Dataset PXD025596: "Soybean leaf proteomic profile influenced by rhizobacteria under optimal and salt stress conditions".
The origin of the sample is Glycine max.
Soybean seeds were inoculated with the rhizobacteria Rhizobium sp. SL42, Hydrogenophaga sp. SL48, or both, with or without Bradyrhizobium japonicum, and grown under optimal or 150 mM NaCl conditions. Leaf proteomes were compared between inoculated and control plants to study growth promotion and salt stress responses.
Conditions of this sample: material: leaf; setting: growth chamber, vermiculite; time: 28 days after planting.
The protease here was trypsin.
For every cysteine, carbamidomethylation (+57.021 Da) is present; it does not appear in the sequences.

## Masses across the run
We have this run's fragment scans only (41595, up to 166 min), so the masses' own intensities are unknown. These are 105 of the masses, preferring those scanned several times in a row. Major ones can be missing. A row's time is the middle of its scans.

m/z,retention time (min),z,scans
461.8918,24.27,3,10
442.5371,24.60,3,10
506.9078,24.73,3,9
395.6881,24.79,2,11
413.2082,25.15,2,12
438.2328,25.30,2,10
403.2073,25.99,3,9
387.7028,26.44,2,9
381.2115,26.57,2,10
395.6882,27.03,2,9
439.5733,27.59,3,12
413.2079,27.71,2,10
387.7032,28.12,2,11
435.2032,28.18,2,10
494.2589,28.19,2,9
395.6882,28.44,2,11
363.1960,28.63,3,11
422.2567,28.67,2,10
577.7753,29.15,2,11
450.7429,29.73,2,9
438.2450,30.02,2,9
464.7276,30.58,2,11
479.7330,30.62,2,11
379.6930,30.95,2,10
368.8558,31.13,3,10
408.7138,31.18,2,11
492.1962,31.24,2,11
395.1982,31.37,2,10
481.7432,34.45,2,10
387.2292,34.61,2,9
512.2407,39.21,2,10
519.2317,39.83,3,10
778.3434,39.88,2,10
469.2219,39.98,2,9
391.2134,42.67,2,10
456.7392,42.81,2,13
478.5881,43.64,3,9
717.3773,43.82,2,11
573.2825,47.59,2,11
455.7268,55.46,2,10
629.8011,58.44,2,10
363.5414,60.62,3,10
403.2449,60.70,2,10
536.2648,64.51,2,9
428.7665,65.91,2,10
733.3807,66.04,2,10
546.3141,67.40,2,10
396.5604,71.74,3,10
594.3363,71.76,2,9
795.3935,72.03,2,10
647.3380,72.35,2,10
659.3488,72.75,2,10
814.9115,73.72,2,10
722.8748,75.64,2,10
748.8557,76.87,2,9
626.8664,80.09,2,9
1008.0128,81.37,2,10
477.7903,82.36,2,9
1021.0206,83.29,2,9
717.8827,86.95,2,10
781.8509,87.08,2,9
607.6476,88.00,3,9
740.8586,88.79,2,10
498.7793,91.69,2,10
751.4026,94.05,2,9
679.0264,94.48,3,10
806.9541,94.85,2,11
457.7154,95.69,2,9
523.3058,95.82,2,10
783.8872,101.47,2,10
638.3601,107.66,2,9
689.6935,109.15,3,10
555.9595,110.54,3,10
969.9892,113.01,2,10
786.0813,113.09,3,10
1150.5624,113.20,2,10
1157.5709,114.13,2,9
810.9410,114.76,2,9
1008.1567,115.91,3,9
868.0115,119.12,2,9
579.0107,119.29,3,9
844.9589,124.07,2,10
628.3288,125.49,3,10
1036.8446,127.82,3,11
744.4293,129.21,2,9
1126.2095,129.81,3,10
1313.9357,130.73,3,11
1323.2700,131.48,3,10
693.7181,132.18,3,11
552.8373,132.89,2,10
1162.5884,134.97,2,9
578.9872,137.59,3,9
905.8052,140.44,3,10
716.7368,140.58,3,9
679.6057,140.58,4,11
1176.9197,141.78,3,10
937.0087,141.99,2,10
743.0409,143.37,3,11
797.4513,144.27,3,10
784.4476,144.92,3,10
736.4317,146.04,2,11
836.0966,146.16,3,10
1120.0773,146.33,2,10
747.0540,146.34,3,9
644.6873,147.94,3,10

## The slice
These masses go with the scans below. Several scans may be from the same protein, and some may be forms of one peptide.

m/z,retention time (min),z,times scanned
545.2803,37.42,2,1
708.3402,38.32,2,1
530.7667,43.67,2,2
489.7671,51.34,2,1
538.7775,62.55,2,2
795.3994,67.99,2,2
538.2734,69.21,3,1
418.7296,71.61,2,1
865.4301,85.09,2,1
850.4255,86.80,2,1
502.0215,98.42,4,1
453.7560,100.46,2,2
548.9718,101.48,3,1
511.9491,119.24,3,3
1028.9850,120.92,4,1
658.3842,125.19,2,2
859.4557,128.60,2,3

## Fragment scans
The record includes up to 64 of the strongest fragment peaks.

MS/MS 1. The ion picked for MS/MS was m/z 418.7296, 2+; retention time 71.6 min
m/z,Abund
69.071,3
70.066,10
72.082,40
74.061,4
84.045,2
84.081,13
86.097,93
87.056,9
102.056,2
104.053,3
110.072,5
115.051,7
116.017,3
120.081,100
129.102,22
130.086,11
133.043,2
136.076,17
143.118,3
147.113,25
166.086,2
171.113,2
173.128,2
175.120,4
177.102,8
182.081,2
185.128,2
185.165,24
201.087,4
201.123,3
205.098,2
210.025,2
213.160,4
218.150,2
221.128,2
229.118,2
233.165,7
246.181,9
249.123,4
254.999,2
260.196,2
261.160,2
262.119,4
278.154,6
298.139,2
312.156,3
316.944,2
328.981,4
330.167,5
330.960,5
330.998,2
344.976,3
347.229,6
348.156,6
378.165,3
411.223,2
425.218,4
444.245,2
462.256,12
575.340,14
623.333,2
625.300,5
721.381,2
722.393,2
Peak identities:
* 147.113 = y1+ +K
* 246.181 = y2+ +V
* 347.229 = y3+ +T
* 462.256 = y4+ +D
* 575.340 = y5+ +L
* 115.051 = b2+ +GG
* 262.119 = b3+ +F
* 129.102 = y1-H2O+
* 130.086 = y1-NH3+
* 444.245 = y4-H2O+
* 87.056 = a2+
* 173.128 = int. TV-CO
* 177.102 = int. GF-CO
* 201.123 = int. TV
* 205.098 = int. GF
* 229.118 = int. LD
* 233.165 = int. FL-CO
* 261.160 = int. FL
* 312.156 = int. LDT-H2O
* 330.167 = int. LDT
* 72.082 = imm(V)
* 74.061 = imm(T)
* 84.081 = imm(K-NH3)
* 86.097 = imm(L/I)
* 120.081 = imm(F)
Candidate: GGFLDTVK (very likely, 95%)
Protein: Late-embryogenesis abundant protein 2 (LEA-2, C6T750)

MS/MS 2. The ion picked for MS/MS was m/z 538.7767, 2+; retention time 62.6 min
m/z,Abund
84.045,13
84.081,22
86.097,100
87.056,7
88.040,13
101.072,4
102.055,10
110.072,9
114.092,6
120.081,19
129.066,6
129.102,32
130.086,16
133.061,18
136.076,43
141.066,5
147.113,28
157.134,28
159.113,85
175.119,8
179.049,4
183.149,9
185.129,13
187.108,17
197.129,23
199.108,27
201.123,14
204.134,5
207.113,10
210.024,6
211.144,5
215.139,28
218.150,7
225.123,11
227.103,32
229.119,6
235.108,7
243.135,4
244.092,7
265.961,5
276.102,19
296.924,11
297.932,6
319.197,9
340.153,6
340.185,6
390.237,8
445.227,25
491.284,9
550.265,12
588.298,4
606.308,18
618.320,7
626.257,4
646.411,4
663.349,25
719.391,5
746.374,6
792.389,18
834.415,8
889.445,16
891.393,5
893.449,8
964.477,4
Peak identities:
* 147.113 = y1+ +K
* 218.150 = y2+ +A
* 319.197 = y3+ +T
* 390.237 = y4+ +A
* 491.284 = y5+ +T
* 606.308 = y6+ +D
* 719.391 = y7+ +L
* 834.415 = y8+ +D
* 243.135 = b2+ +EL
* 129.102 = y1-H2O+
* 130.086 = y1-NH3+
* 201.123 = y2-NH3+
* 588.298 = y6-H2O+
* 225.123 = b2-H2O+
* 340.153 = b3-H2O+
* 102.055 = a1+
* 215.139 = a2+
* 84.045 = imm(E-H2O)
* 84.081 = imm(K-NH3)
* 86.097 = imm(L/I)
* 88.040 = imm(D)
Candidate: ELDLDTATAK (near certain, 99%)
Protein: Uncharacterized protein (LOC100817294, I1LEI1)

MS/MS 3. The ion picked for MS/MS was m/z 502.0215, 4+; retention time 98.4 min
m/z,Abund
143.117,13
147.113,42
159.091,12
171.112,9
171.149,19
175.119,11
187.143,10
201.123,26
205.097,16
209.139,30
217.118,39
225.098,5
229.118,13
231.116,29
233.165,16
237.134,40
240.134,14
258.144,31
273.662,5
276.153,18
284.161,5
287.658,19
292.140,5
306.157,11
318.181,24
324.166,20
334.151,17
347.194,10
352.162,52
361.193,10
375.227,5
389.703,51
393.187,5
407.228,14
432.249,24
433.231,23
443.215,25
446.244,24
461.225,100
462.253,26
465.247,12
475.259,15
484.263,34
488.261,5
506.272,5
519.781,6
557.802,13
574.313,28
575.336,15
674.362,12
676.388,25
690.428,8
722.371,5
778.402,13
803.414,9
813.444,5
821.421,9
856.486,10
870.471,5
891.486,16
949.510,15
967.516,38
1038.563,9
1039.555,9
Peak identities:
* 147.113 = y1+ +K
* 276.153 = y2+ +E
* 375.227 = y3+ +V
* 462.253 = y4+ +S
* 575.336 = y5+ +I
* 676.388 = y6+ +T
* 813.444 = y7+ +H
* 407.228 = y7++
* 870.471 = y8+ +G
* 967.516 = y9+ +P
* 484.263 = y9++
* 557.802 = y10++ +F
* 237.134 = b2+ +HV
* 324.166 = b3+ +S
* 461.225 = b4+ +H
* 231.116 = b4++
* 574.313 = b5+ +L
* 287.658 = b5++
* 361.193 = b6++ +F
* 778.402 = b7+ +G
* 389.703 = b7++
* 891.486 = b8+ +L
* 446.244 = b8++
* 1038.563 = b9+ +F
* 519.781 = b9++
* 258.144 = y2-H2O+
* 949.510 = y9-H2O+
* 475.259 = y9-H2O++
* 306.157 = b3-H2O+
* 443.215 = b4-H2O+
* 209.139 = a2+
* 433.231 = a4+
* 143.117 = int. GL-CO
* 171.112 = int. GL
* 201.123 = int. IS
* 205.097 = int. FG
* 225.098 = int. SH
* 229.118 = int. VE
* 292.140 = int. PGH
* 318.181 = int. LFG
* 393.187 = int. PGHT
* 465.247 = int. FGLF
* 506.272 = int. PGHTI
Candidate: HVSHLFGLFPGHTISVEK (near certain, 99%)
Protein: Uncharacterized protein (LOC100817294, I1LEI1)

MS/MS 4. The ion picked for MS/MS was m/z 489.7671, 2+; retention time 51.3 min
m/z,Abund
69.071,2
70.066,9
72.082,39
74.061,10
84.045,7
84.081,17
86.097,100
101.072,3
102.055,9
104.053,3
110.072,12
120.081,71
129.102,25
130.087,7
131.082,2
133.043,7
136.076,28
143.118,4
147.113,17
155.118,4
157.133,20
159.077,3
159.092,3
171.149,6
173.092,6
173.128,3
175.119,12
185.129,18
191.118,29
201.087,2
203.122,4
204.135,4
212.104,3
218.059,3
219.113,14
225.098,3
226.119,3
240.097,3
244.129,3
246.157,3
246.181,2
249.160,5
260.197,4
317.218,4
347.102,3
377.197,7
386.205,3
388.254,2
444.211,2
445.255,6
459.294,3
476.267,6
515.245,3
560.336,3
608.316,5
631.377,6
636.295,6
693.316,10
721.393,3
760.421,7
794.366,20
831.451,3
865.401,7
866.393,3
Peak identities:
* 147.113 = y1+ +K
* 246.181 = y2+ +V
* 317.218 = y3+ +A
* 388.254 = y4+ +A
* 459.294 = y5+ +A
* 560.336 = y6+ +T
* 631.377 = y7+ +A
* 760.421 = y8+ +E
* 831.451 = y9+ +A
* 219.113 = b2+ +FA
* 129.102 = y1-H2O+
* 130.087 = y1-NH3+
* 191.118 = a2+
* 226.119 = int. ATA-H2O
* 244.129 = int. ATA
* 72.082 = imm(V)
* 74.061 = imm(T)
* 84.045 = imm(E-H2O)
* 84.081 = imm(K-NH3)
* 102.055 = imm(E)
* 120.081 = imm(F)
Candidate: FAEATAAAVK (near certain, 99%)
Protein: Uncharacterized protein (LOC100817294, I1LEI1)

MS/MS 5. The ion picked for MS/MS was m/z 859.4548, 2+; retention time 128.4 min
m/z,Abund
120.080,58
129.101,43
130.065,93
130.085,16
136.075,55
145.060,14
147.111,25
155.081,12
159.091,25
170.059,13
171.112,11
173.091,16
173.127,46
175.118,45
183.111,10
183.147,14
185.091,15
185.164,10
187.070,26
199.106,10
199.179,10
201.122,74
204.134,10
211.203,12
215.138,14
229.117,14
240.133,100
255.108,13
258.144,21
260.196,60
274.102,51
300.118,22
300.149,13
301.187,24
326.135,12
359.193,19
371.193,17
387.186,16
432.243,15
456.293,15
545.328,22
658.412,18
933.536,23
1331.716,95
Peak identities:
* 147.111 = y1+ +K
* 260.196 = y2+ +I
* 432.243 = y4+ +GD
* 545.328 = y5+ +L
* 658.412 = y6+ +L
* 933.536 = y8+ +FQ
* 1331.716 = y12+
* 201.122 = b2+ +LS
* 258.144 = b3+ +G
* 387.186 = b4+ +E
* 129.101 = y1-H2O+
* 130.085 = y1-NH3+
* 183.111 = b2-H2O+
* 240.133 = b3-H2O+
* 173.127 = a2+
* 359.193 = a4+
* 145.060 = int. SG
* 171.112 = int. LG
* 185.091 = int. PS
* 187.070 = int. GE
* 229.117 = int. DI
* 274.102 = int. SGE
* 300.118 = int. PSD
* 120.080 = imm(F)
Candidate: LSGEPSDVFQLLGDIK (near certain, 99%)
Protein: Uncharacterized protein (LOC100817294, I1LEI1)

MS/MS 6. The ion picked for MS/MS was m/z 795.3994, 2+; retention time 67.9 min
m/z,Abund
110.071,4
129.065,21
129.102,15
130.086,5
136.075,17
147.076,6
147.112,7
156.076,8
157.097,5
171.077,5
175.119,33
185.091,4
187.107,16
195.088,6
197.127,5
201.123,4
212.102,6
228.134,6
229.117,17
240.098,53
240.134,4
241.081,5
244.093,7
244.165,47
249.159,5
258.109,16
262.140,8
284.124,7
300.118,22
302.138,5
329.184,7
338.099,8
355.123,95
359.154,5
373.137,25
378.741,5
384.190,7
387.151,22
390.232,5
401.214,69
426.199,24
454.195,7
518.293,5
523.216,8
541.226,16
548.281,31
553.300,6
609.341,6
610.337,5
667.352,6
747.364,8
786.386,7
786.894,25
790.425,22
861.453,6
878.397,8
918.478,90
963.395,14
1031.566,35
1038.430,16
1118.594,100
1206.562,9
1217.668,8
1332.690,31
Peak identities:
* 175.119 = y1+ +R
* 401.214 = y3+ +PE
* 548.281 = y4+ +F
* 790.425 = y6+ +NK
* 861.453 = y7+ +A
* 918.478 = y8+ +G
* 1031.566 = y9+ +L
* 1118.594 = y10+ +S
* 1217.668 = y11+ +V
* 609.341 = y11++
* 1332.690 = y12+ +D
* 258.109 = b2+ +EQ
* 373.137 = b3+ +D
* 384.190 = y3-NH3+
* 240.098 = b2-H2O+
* 241.081 = b2-NH3+
* 355.123 = b3-H2O+
* 454.195 = b4-H2O+
* 541.226 = b5-H2O+
* 786.386 = precursor-H2O++
* 786.894 = precursor-NH3++
* 129.065 = int. GA
* 187.107 = int. VS
* 201.123 = int. SL
* 244.093 = int. QD
* 329.184 = int. SLGA
Candidate: EQDVSLGANKFPER (near certain, 99%)
Protein: Uncharacterized protein (PIP1-10, A0A0R0LB64)

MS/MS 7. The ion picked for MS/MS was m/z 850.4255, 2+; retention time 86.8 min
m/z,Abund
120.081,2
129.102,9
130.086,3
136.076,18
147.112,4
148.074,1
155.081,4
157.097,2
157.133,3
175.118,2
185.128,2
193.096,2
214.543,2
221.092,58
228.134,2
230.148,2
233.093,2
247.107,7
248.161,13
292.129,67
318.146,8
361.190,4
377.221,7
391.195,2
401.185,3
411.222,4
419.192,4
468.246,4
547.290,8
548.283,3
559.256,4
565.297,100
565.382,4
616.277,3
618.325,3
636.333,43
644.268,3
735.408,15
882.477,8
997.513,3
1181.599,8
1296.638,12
Peak identities:
* 147.112 = y1+ +K
* 248.161 = y2+ +T
* 411.222 = y3+ +Y
* 468.246 = y4+ +G
* 565.297 = y5+ +P
* 636.333 = y6+ +A
* 735.408 = y7+ +V
* 882.477 = y8+ +F
* 1181.599 = y12+
* 221.092 = b2+ +YG
* 292.129 = b3+ +A
* 129.102 = y1-H2O+
* 130.086 = y1-NH3+
* 230.148 = y2-H2O+
* 547.290 = y5-H2O+
* 618.325 = y6-H2O+
* 559.256 = b6-NH3+
* 616.277 = b7-NH3+
* 193.096 = a2+
* 155.081 = int. PG
* 157.133 = int. AL-CO
* 185.128 = int. AL
* 228.134 = int. LN
* 318.146 = int. PGY
* 361.190 = int. NFV
* 419.192 = int. PGYT
* 120.081 = imm(F)
* 136.076 = imm(Y)
Candidate: YGALNGGANFVAPGYTK (near certain, 99%)
Protein: a variant or close relative of Uncharacterized protein (PIP1-10, A0A0R0LB64)

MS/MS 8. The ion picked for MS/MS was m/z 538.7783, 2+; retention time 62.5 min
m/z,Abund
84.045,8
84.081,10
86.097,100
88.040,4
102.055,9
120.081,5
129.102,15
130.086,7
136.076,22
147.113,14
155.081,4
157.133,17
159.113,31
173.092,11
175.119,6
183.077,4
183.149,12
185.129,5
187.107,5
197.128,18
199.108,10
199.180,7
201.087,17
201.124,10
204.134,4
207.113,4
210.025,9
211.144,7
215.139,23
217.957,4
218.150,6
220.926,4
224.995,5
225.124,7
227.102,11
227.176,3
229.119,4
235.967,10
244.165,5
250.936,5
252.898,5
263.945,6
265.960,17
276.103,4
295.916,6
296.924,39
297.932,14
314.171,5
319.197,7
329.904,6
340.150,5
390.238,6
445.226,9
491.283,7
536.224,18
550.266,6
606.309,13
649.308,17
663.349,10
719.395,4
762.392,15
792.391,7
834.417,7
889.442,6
Same precursor as scan 2 and at about the same time. Shared peaks include that scan's y1+, y2+, y3+, y4+, y5+, y6+, y7+ and y8+.
Peak identities:
* 147.113 = y1+ +K
* 218.150 = y2+ +A
* 319.197 = y3+ +T
* 390.238 = y4+ +A
* 491.283 = y5+ +T
* 606.309 = y6+ +D
* 719.395 = y7+ +L
* 834.417 = y8+ +D
* 129.102 = y1-H2O+
* 130.086 = y1-NH3+
* 201.124 = y2-NH3+
* 225.124 = b2-H2O+
* 340.150 = b3-H2O+
* 102.055 = a1+
* 215.139 = a2+
* 84.045 = imm(E-H2O)
* 84.081 = imm(K-NH3)
* 86.097 = imm(L/I)
* 88.040 = imm(D)
Candidate: ELDLDTATAK (near certain, 99%)
Protein: Uncharacterized protein (LOC100817294, I1LEI1)
Probable second peptide in the scan: EAILINCSR, 2+, precursor 538.28. Ions: y1+ 175.119, b2+ 201.087, b3+ 314.171, y4+ 536.224, y5+ 649.308, y6+ 762.392

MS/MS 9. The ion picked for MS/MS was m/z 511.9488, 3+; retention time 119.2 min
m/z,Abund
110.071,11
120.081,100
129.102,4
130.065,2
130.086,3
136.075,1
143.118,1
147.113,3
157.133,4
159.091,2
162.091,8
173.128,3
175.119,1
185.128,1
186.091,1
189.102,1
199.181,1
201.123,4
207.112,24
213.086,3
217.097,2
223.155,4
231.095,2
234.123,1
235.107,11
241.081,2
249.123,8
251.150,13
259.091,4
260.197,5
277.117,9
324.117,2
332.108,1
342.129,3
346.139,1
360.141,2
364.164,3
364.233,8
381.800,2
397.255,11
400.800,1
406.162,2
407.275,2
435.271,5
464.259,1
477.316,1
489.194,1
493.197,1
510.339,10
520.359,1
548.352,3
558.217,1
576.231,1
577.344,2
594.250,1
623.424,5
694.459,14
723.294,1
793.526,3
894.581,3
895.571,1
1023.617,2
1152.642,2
Peak identities:
* 147.113 = y1+ +K
* 260.197 = y2+ +L
* 397.255 = y3+ +H
* 510.339 = y4+ +L
* 623.424 = y5+ +I
* 694.459 = y6+ +A
* 793.526 = y7+ +V
* 894.581 = y8+ +T
* 1023.617 = y9+ +E
* 235.107 = b2+ +FS
* 129.102 = y1-H2O+
* 130.086 = y1-NH3+
* 217.097 = b2-H2O+
* 364.164 = b3-H2O+
* 723.294 = b6-H2O+
* 207.112 = a2+
* 157.133 = int. AI-CO
* 173.128 = int. TV-CO
* 185.128 = int. AI
* 201.123 = int. TV
* 213.086 = int. ET-H2O
* 223.155 = int. LH-CO
* 231.095 = int. ET
* 241.081 = int. EE-H2O
* 249.123 = int. FE-CO
* 251.150 = int. LH
* 259.091 = int. EE
* 277.117 = int. FE
* 342.129 = int. EET-H2O
* 360.141 = int. EET
* 364.233 = int. ILH
* 406.162 = int. FEE
* 435.271 = int. AILH
* 477.316 = int. ILHL
* 110.071 = imm(H)
* 120.081 = imm(F)
Candidate: FSFEETVAILHLK (near certain, 99%)
Protein: Late-embryogenesis abundant protein 2 (LEA-2, C6T750)

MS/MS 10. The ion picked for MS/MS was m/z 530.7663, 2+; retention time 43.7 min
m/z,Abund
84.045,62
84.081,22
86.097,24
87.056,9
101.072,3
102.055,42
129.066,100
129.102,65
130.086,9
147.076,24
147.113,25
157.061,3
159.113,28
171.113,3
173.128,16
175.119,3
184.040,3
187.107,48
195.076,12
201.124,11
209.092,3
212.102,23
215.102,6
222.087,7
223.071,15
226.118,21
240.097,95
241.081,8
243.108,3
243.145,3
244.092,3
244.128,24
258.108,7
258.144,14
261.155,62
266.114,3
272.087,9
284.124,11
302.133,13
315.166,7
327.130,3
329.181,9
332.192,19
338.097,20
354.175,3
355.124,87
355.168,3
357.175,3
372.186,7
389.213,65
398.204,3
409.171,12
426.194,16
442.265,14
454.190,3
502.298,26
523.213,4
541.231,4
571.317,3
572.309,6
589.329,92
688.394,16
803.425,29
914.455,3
Relative to scan 6, the neutral mass is about 529.27 Da lighter. Shared peaks include that scan's b2+. Moved by the same mass: that scan's y6+ to 261.155 (y2+ here), y7+ to 332.192 (y3+ here), y8+ to 389.213 (y4+ here), y9+ to 502.298 (y5+ here), y10+ to 589.329 (y6+ here).
Peak identities:
* 147.113 = y1+ +K
* 261.155 = y2+ +N
* 332.192 = y3+ +A
* 389.213 = y4+ +G
* 502.298 = y5+ +L
* 589.329 = y6+ +S
* 688.394 = y7+ +V
* 803.425 = y8+ +D
* 258.108 = b2+ +EQ
* 129.102 = y1-H2O+
* 130.086 = y1-NH3+
* 243.145 = y2-H2O+
* 244.128 = y2-NH3+
* 315.166 = y3-NH3+
* 372.186 = y4-NH3+
* 571.317 = y6-H2O+
* 914.455 = y9-NH3+
* 240.097 = b2-H2O+
* 241.081 = b2-NH3+
* 355.124 = b3-H2O+
* 454.190 = b4-H2O+
* 102.055 = a1+
* 129.066 = int. GA
* 159.113 = int. VS-CO
* 171.113 = int. LG
* 173.128 = int. SL-CO
* 187.107 = int. VS
* 201.124 = int. SL
* 215.102 = int. DV
* 243.108 = int. GAN
* 244.092 = int. QD
* 258.144 = int. SLG
* 284.124 = int. DVS-H2O
* 302.133 = int. DVS
* 329.181 = int. SLGA
* 84.045 = imm(E-H2O)
* 84.081 = imm(K-NH3)
* 86.097 = imm(L/I)
* 87.056 = imm(N)
* 101.072 = imm(Q)
Candidate: EQDVSLGANK (near certain, 99%)
Protein: Uncharacterized protein (PIP1-10, A0A0R0LB64)

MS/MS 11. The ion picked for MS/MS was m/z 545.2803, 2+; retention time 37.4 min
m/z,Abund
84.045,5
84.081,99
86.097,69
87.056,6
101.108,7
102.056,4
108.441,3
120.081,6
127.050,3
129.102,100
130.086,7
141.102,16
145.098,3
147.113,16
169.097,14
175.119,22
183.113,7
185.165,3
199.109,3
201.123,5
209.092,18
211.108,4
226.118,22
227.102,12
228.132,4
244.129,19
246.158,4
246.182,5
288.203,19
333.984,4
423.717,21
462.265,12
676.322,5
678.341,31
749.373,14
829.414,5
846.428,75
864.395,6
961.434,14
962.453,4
Peak identities:
* 175.119 = y1+ +R
* 462.265 = y4+ +SLS
* 678.341 = y6+ +SE
* 749.373 = y7+ +A
* 846.428 = y8+ +P
* 423.717 = y8++
* 244.129 = b2+ +KD
* 829.414 = y8-NH3+
* 226.118 = b2-H2O+
* 227.102 = b2-NH3+
* 101.108 = a1+
* 141.102 = int. PA-CO
* 169.097 = int. PA
* 183.113 = int. SL-H2O
* 201.123 = int. SL
* 84.045 = imm(E-H2O)
* 84.081 = imm(K-NH3)
* 86.097 = imm(L/I)
* 102.056 = imm(E)
Candidate: KDPASESLSR (near certain, 99%)
Protein: Uncharacterized protein (LOC100817294, I1LEI1)

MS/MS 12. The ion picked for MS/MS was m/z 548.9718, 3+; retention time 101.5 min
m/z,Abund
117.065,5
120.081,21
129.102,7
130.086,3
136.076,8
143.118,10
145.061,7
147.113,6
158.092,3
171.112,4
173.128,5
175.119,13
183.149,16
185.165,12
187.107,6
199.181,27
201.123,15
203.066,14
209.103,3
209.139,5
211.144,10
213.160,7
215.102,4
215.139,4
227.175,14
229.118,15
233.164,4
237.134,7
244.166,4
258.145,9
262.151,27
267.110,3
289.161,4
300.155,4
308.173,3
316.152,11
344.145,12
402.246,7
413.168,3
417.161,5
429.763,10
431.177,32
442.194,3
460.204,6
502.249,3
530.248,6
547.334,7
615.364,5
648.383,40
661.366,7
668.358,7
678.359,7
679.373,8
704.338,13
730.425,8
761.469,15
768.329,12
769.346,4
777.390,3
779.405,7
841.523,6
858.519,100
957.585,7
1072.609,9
Peak identities:
* 147.113 = y1+ +K
* 244.166 = y2+ +P
* 547.334 = y4+ +FR
* 648.383 = y5+ +T
* 761.469 = y6+ +I
* 858.519 = y7+ +P
* 429.763 = y7++
* 957.585 = y8+ +V
* 1072.609 = y9+ +D
* 145.061 = b2+ +SG
* 258.145 = b3+ +I
* 460.204 = b5+ +SD
* 129.102 = y1-H2O+
* 130.086 = y1-NH3+
* 442.194 = b5-H2O+
* 117.065 = a2+
* 316.152 = int. ISD
* 344.145 = int. DID
* 431.177 = int. SDID
* 615.364 = int. PITFR
* 120.081 = imm(F)
Candidate: SGISDIDVPITFRPK (near certain, 99%)
Protein: Late-embryogenesis abundant protein 2 (LEA-2, C6T750)

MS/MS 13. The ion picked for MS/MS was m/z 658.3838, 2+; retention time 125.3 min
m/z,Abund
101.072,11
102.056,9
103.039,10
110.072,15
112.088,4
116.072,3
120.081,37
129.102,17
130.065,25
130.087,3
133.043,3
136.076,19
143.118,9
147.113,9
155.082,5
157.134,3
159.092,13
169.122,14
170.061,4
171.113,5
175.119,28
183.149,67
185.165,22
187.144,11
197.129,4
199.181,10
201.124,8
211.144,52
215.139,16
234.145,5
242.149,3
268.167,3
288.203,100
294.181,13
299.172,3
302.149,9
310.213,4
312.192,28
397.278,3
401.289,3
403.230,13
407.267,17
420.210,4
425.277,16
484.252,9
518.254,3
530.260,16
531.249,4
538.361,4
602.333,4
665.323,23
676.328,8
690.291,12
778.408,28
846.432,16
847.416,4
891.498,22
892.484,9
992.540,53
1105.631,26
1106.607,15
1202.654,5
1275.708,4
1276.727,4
Peak identities:
* 175.119 = y1+ +R
* 288.203 = y2+ +I
* 403.230 = y3+ +D
* 518.254 = y4+ +D
* 665.323 = y5+ +F
* 778.408 = y6+ +I
* 891.498 = y7+ +L
* 992.540 = y8+ +T
* 1105.631 = y9+ +L
* 211.144 = b2+ +IP
* 425.277 = b4+ +LT
* 538.361 = b5+ +L
* 407.267 = b4-H2O+
* 183.149 = a2+
* 397.278 = a4+
* 187.144 = int. LT-CO
* 197.129 = int. LT-H2O
* 215.139 = int. LT
* 294.181 = int. PLT-H2O
* 312.192 = int. PLT
* 112.088 = imm(R-NH3)
* 120.081 = imm(F)
Candidate: IPLTLIFDDIR (near certain, 99%)
Protein: Late-embryogenesis abundant protein 2 (LEA-2, C6T750)

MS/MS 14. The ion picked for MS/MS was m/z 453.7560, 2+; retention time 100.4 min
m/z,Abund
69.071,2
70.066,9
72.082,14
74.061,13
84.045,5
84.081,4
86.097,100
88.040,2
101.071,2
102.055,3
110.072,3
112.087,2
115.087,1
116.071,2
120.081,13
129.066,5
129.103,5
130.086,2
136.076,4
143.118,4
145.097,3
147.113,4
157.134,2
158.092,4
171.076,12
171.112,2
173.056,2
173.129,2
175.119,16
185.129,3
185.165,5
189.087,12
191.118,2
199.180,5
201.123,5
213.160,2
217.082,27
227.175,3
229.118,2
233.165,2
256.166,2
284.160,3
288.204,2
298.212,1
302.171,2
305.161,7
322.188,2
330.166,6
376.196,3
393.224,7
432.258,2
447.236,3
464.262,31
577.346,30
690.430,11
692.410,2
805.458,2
Peak identities:
* 175.119 = y1+ +R
* 577.346 = y5+
* 805.458 = y7+ +VE
* 201.123 = b2+ +TV
* 330.166 = b3+ +E
* 158.092 = y1-NH3+
* 74.061 = a1+
* 173.129 = a2+
* 302.171 = a3+
* 157.134 = int. IA-CO
* 185.129 = int. IA
* 229.118 = int. VE
* 72.082 = imm(V)
* 84.045 = imm(E-H2O)
* 86.097 = imm(L/I)
* 102.055 = imm(E)
* 112.087 = imm(R-NH3)
* 120.081 = imm(F)
Candidate: TVEAFIAR (very likely, 85%) / none of these (long shot, 15%)
Protein: DUF4408 domain-containing protein (LOC102665576, I1LJB3)

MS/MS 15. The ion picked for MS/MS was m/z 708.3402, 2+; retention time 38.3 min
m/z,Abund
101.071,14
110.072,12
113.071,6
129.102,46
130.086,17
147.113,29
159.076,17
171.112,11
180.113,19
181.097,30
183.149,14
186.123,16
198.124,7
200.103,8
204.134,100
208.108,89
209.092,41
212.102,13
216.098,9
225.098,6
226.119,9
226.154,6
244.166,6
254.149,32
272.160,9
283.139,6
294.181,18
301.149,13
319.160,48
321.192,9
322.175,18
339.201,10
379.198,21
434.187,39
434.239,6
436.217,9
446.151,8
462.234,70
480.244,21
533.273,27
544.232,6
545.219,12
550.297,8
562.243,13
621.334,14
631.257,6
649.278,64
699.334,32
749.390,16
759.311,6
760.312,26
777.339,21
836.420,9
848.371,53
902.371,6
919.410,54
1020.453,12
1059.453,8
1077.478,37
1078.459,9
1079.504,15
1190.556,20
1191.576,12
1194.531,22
Peak identities:
* 147.113 = y1+ +K
* 204.134 = y2+ +G
* 319.160 = y3+ +D
* 434.187 = y4+ +D
* 562.243 = y5+ +Q
* 649.278 = y6+ +S
* 777.339 = y7+ +Q
* 848.371 = y8+ +A
* 919.410 = y9+ +A
* 1020.453 = y10+ +T
* 1077.478 = y11+ +G
* 1190.556 = y12+ +I
* 226.119 = b2+ +QP
* 339.201 = b3+ +I
* 129.102 = y1-H2O+
* 130.086 = y1-NH3+
* 186.123 = y2-H2O+
* 301.149 = y3-H2O+
* 544.232 = y5-H2O+
* 545.219 = y5-NH3+
* 760.312 = y7-NH3+
* 208.108 = b2-H2O+
* 209.092 = b2-NH3+
* 321.192 = b3-H2O+
* 322.175 = b3-NH3+
* 379.198 = b4-NH3+
* 480.244 = b5-NH3+
* 550.297 = b6-H2O+
* 621.334 = b7-H2O+
* 749.390 = b8-H2O+
* 836.420 = b9-H2O+
* 1079.504 = b11-H2O+
* 1194.531 = b12-H2O+
* 101.071 = a1+
* 198.124 = a2+
* 699.334 = precursor-H2O++
* 159.076 = int. GT
* 171.112 = int. IG
* 200.103 = int. AQ
* 216.098 = int. QS
* 254.149 = int. IGT-H2O
* 272.160 = int. IGT
* 446.151 = int. SQDD
Candidate: QPIGTAAQSQDDGK (near certain, 99%)
Protein: Uncharacterized protein (PIP1-10, A0A0R0LB64)

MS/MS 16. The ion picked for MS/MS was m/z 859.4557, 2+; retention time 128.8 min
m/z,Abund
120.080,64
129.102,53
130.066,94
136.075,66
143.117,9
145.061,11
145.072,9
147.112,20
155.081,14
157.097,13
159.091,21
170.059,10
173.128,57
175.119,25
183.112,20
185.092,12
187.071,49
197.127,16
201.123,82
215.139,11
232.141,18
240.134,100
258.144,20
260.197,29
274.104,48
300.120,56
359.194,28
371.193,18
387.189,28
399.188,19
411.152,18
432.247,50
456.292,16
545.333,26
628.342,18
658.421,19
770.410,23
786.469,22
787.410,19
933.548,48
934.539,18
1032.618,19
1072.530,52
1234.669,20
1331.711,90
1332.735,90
The same precursor as scan 5 and at about the same time. Shared peaks include that scan's b4+, y1+, y2+, y4+, y5+, y6+, y8+ and y12+.
Peak identities:
* 147.112 = y1+ +K
* 260.197 = y2+ +I
* 432.247 = y4+ +GD
* 545.333 = y5+ +L
* 658.421 = y6+ +L
* 786.469 = y7+ +Q
* 933.548 = y8+ +F
* 1032.618 = y9+ +V
* 1234.669 = y11+ +SD
* 1331.711 = y12+ +P
* 201.123 = b2+ +LS
* 258.144 = b3+ +G
* 387.189 = b4+ +E
* 129.102 = y1-H2O+
* 183.112 = b2-H2O+
* 240.134 = b3-H2O+
* 173.128 = a2+
* 359.194 = a4+
* 145.061 = int. SG
* 157.097 = int. PS-CO
* 185.092 = int. PS
* 187.071 = int. GE
* 274.104 = int. SGE
* 300.120 = int. PSD
* 399.188 = int. PSDV
* 120.080 = imm(F)
Candidate: LSGEPSDVFQLLGDIK (near certain, 99%)
Protein: Uncharacterized protein (LOC100817294, I1LEI1)

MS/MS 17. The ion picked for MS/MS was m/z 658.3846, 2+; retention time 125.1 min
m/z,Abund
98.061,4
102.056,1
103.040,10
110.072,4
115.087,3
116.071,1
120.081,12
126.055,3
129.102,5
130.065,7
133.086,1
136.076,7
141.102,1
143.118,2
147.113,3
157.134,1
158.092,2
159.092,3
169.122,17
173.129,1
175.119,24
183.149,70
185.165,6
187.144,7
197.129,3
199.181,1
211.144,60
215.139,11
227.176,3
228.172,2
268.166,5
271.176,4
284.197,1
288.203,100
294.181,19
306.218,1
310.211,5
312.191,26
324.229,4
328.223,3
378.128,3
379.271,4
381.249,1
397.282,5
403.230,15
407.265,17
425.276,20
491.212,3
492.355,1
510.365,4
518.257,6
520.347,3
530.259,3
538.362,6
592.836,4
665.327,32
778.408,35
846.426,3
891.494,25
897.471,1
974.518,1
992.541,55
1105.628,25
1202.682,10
Same precursor as scan 13 and at about the same time. The peaks in common include that scan's y2+, y3+, y4+, y5+, y6+, y7+, y8+ and y9+.
Peak identities:
* 175.119 = y1+ +R
* 288.203 = y2+ +I
* 403.230 = y3+ +D
* 518.257 = y4+ +D
* 665.327 = y5+ +F
* 778.408 = y6+ +I
* 891.494 = y7+ +L
* 992.541 = y8+ +T
* 1105.628 = y9+ +L
* 1202.682 = y10+ +P
* 211.144 = b2+ +IP
* 324.229 = b3+ +L
* 425.276 = b4+ +T
* 538.362 = b5+ +L
* 158.092 = y1-NH3+
* 271.176 = y2-NH3+
* 592.836 = y10-H2O++
* 306.218 = b3-H2O+
* 407.265 = b4-H2O+
* 520.347 = b5-H2O+
* 183.149 = a2+
* 397.282 = a4+
* 510.365 = a5+
* 187.144 = int. LT-CO
* 197.129 = int. LT-H2O
* 199.181 = int. LI-CO
* 215.139 = int. LT
* 227.176 = int. LI
* 294.181 = int. PLT-H2O
* 310.211 = int. LTL-H2O
* 312.191 = int. PLT
* 328.223 = int. LTL
* 378.128 = int. FDD
* 491.212 = int. IFDD
* 120.081 = imm(F)
Candidate: IPLTLIFDDIR (near certain, 99%)
Protein: Late-embryogenesis abundant protein 2 (LEA-2, C6T750)

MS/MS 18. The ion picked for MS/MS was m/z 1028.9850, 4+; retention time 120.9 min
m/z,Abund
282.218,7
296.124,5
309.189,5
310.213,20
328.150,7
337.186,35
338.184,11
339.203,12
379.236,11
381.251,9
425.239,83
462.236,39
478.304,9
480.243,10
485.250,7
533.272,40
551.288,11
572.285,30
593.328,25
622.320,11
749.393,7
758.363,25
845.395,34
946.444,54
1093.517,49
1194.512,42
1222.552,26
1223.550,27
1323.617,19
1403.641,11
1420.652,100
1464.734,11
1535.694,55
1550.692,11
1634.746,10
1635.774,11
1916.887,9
Peak identities:
* 338.184 = y2+ +YR
* 485.250 = y3+ +F
* 572.285 = y4+ +S
* 758.363 = y5+ +W
* 845.395 = y6+ +S
* 946.444 = y7+ +T
* 1093.517 = y8+ +F
* 1222.552 = y9+ +E
* 1323.617 = y10+ +T
* 1420.652 = y11+ +P
* 1535.694 = y12+ +D
* 1634.746 = y13+ +V
* 339.203 = b3+ +QPI
* 1403.641 = y11-NH3+
* 480.243 = b5-NH3+
* 551.288 = b6-NH3+
* 622.320 = b7-NH3+
* 749.393 = b8-H2O+
* 310.213 = int. PLV
* 328.150 = int. PTE
* 337.186 = int. PAPA
* 379.236 = int. PAPL
* 381.251 = int. APLV
* 425.239 = int. PLVD
* 478.304 = int. PAPLV
* 593.328 = int. PAPLVD
* 1223.550 = y9+ isotope
Candidate: QPIGTAAQSQDDGKDYQEPAPAPLVDPTEFTSWSFYR (very likely, 90%)
Protein: Uncharacterized protein (PIP1-10, A0A0R0LB64)

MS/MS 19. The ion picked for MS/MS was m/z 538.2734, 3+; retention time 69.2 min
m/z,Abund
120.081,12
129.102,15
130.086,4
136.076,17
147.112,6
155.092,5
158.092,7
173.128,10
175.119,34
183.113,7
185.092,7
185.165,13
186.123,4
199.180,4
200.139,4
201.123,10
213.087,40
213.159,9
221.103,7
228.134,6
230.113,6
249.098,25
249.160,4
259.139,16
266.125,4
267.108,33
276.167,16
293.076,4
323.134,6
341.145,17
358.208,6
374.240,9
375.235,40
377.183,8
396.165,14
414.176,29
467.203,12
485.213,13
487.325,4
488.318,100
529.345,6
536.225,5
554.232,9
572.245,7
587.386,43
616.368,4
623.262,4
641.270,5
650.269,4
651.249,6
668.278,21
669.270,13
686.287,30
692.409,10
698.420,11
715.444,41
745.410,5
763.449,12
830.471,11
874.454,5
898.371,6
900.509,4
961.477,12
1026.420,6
Peak identities:
* 175.119 = y1+ +R
* 276.167 = y2+ +T
* 375.235 = y3+ +V
* 488.318 = y4+ +I
* 587.386 = y5+ +V
* 715.444 = y6+ +Q
* 830.471 = y7+ +D
* 267.108 = b2+ +EH
* 414.176 = b3+ +F
* 485.213 = b4+ +A
* 572.245 = b5+ +S
* 686.287 = b6+ +N
* 898.371 = b8+ +PD
* 1026.420 = b9+ +Q
* 158.092 = y1-NH3+
* 259.139 = y2-NH3+
* 358.208 = y3-NH3+
* 698.420 = y6-NH3+
* 249.098 = b2-H2O+
* 396.165 = b3-H2O+
* 467.203 = b4-H2O+
* 554.232 = b5-H2O+
* 668.278 = b6-H2O+
* 173.128 = int. VT-CO
* 183.113 = int. VT-H2O
* 185.092 = int. PD-CO
* 185.165 = int. VI-CO
* 200.139 = int. QV-CO
* 201.123 = int. VT
* 213.087 = int. PD
* 213.159 = int. VI
* 228.134 = int. QV
* 341.145 = int. PDQ
* 120.081 = imm(F)
Candidate: EHFASNPDQVIVTR (near certain, 99%)
Protein: Uncharacterized protein (LOC100817294, I1LEI1)

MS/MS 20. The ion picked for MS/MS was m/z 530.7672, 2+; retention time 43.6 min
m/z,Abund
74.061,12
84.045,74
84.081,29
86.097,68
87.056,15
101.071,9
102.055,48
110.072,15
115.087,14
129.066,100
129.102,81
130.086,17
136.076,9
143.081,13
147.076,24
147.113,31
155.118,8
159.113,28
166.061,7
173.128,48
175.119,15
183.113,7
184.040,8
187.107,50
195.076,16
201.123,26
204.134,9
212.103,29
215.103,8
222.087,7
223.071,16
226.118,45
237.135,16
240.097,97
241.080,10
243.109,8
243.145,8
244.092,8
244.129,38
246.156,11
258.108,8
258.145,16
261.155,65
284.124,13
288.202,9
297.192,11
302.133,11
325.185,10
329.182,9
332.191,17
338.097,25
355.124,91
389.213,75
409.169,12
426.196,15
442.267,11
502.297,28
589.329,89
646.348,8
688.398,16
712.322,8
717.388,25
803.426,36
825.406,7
Same precursor as scan 10 and at about the same time. Shared peaks include that scan's y1+, y2+, y3+, y4+, y5+, y6+, y7+ and y8+.
Peak identities:
* 147.113 = y1+ +K
* 261.155 = y2+ +N
* 332.191 = y3+ +A
* 389.213 = y4+ +G
* 502.297 = y5+ +L
* 589.329 = y6+ +S
* 688.398 = y7+ +V
* 803.426 = y8+ +D
* 258.108 = b2+ +EQ
* 129.102 = y1-H2O+
* 130.086 = y1-NH3+
* 243.145 = y2-H2O+
* 244.129 = y2-NH3+
* 240.097 = b2-H2O+
* 241.080 = b2-NH3+
* 355.124 = b3-H2O+
* 102.055 = a1+
* 129.066 = int. GA
* 159.113 = int. VS-CO
* 173.128 = int. SL-CO
* 183.113 = int. SL-H2O
* 187.107 = int. VS
* 201.123 = int. SL
* 215.103 = int. DV
* 243.109 = int. GAN
* 244.092 = int. QD
* 258.145 = int. SLG
* 284.124 = int. DVS-H2O
* 302.133 = int. DVS
* 329.182 = int. SLGA
* 84.045 = imm(E-H2O)
* 84.081 = imm(K-NH3)
* 86.097 = imm(L/I)
* 87.056 = imm(N)
* 101.071 = imm(Q)
Candidate: EQDVSLGANK (near certain, 99%)
Protein: Uncharacterized protein (PIP1-10, A0A0R0LB64)

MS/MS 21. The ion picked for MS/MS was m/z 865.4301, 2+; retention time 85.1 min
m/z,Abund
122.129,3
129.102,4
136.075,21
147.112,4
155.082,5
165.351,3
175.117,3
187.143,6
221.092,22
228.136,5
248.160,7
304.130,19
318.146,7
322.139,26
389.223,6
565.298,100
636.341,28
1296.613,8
Peak identities:
* 147.112 = y1+ +K
* 248.160 = y2+ +T
* 565.298 = y5+ +PGY
* 636.341 = y6+ +A
* 221.092 = b2+ +YG
* 322.139 = b3+ +T
* 129.102 = y1-H2O+
* 304.130 = b3-H2O+
* 155.082 = int. PG
* 228.136 = int. LN
* 318.146 = int. PGY
* 136.075 = imm(Y)
Candidate: YGTLNGGANFVAPGYTK (very likely, 90%)
Protein: Uncharacterized protein (PIP1-10, A0A0R0LB64)

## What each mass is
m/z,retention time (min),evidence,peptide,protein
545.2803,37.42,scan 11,KDPASESLSR,Uncharacterized protein (I1LEI1)
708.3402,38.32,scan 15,QPIGTAAQSQDDGK,PIP1-10
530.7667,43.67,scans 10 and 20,EQDVSLGANK,PIP1-10
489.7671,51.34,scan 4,FAEATAAAVK,Uncharacterized protein (I1LEI1)
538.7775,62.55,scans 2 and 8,ELDLDTATAK,Uncharacterized protein (I1LEI1)
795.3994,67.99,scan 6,EQDVSLGANKFPER,PIP1-10
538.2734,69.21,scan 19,EHFASNPDQVIVTR,Uncharacterized protein (I1LEI1)
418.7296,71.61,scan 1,GGFLDTVK,LEA-2
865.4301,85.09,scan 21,YGTLNGGANFVAPGYTK,PIP1-10
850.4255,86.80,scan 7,YGALNGGANFVAPGYTK,a variant or close relative of PIP1-10
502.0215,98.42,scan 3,HVSHLFGLFPGHTISVEK,Uncharacterized protein (I1LEI1)
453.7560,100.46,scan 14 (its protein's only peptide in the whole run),TVEAFIAR,DUF4408 domain-containing protein (I1LJB3) (rests on one peptide)
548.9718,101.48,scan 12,SGISDIDVPITFRPK,LEA-2
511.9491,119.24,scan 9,FSFEETVAILHLK,LEA-2
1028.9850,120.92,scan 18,QPIGTAAQSQDDGKDYQEPAPAPLVDPTEFTSWSFYR,PIP1-10
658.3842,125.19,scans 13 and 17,IPLTLIFDDIR,LEA-2
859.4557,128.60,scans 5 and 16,LSGEPSDVFQLLGDIK,Uncharacterized protein (I1LEI1)

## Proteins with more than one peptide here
- Scans 1, 9, 12, 13 and 17: 4 peptides of Late-embryogenesis abundant protein 2 (LEA-2, C6T750). These scans cover residues 27-34, 123-133, 191-203 and 242-256 of its 312 residues.
- Scans 2, 3, 4, 5, 8, 11, 16 and 19: 6 peptides of Uncharacterized protein (LOC100817294, I1LEI1). These scans cover residues 138-163, 181-190, 203-216, 326-335 and 674-691 of its 877 residues.
- Scans 6, 7, 10, 15, 18, 20 and 21: 6 peptides of Uncharacterized protein (PIP1-10, A0A0R0LB64) or of its close relatives.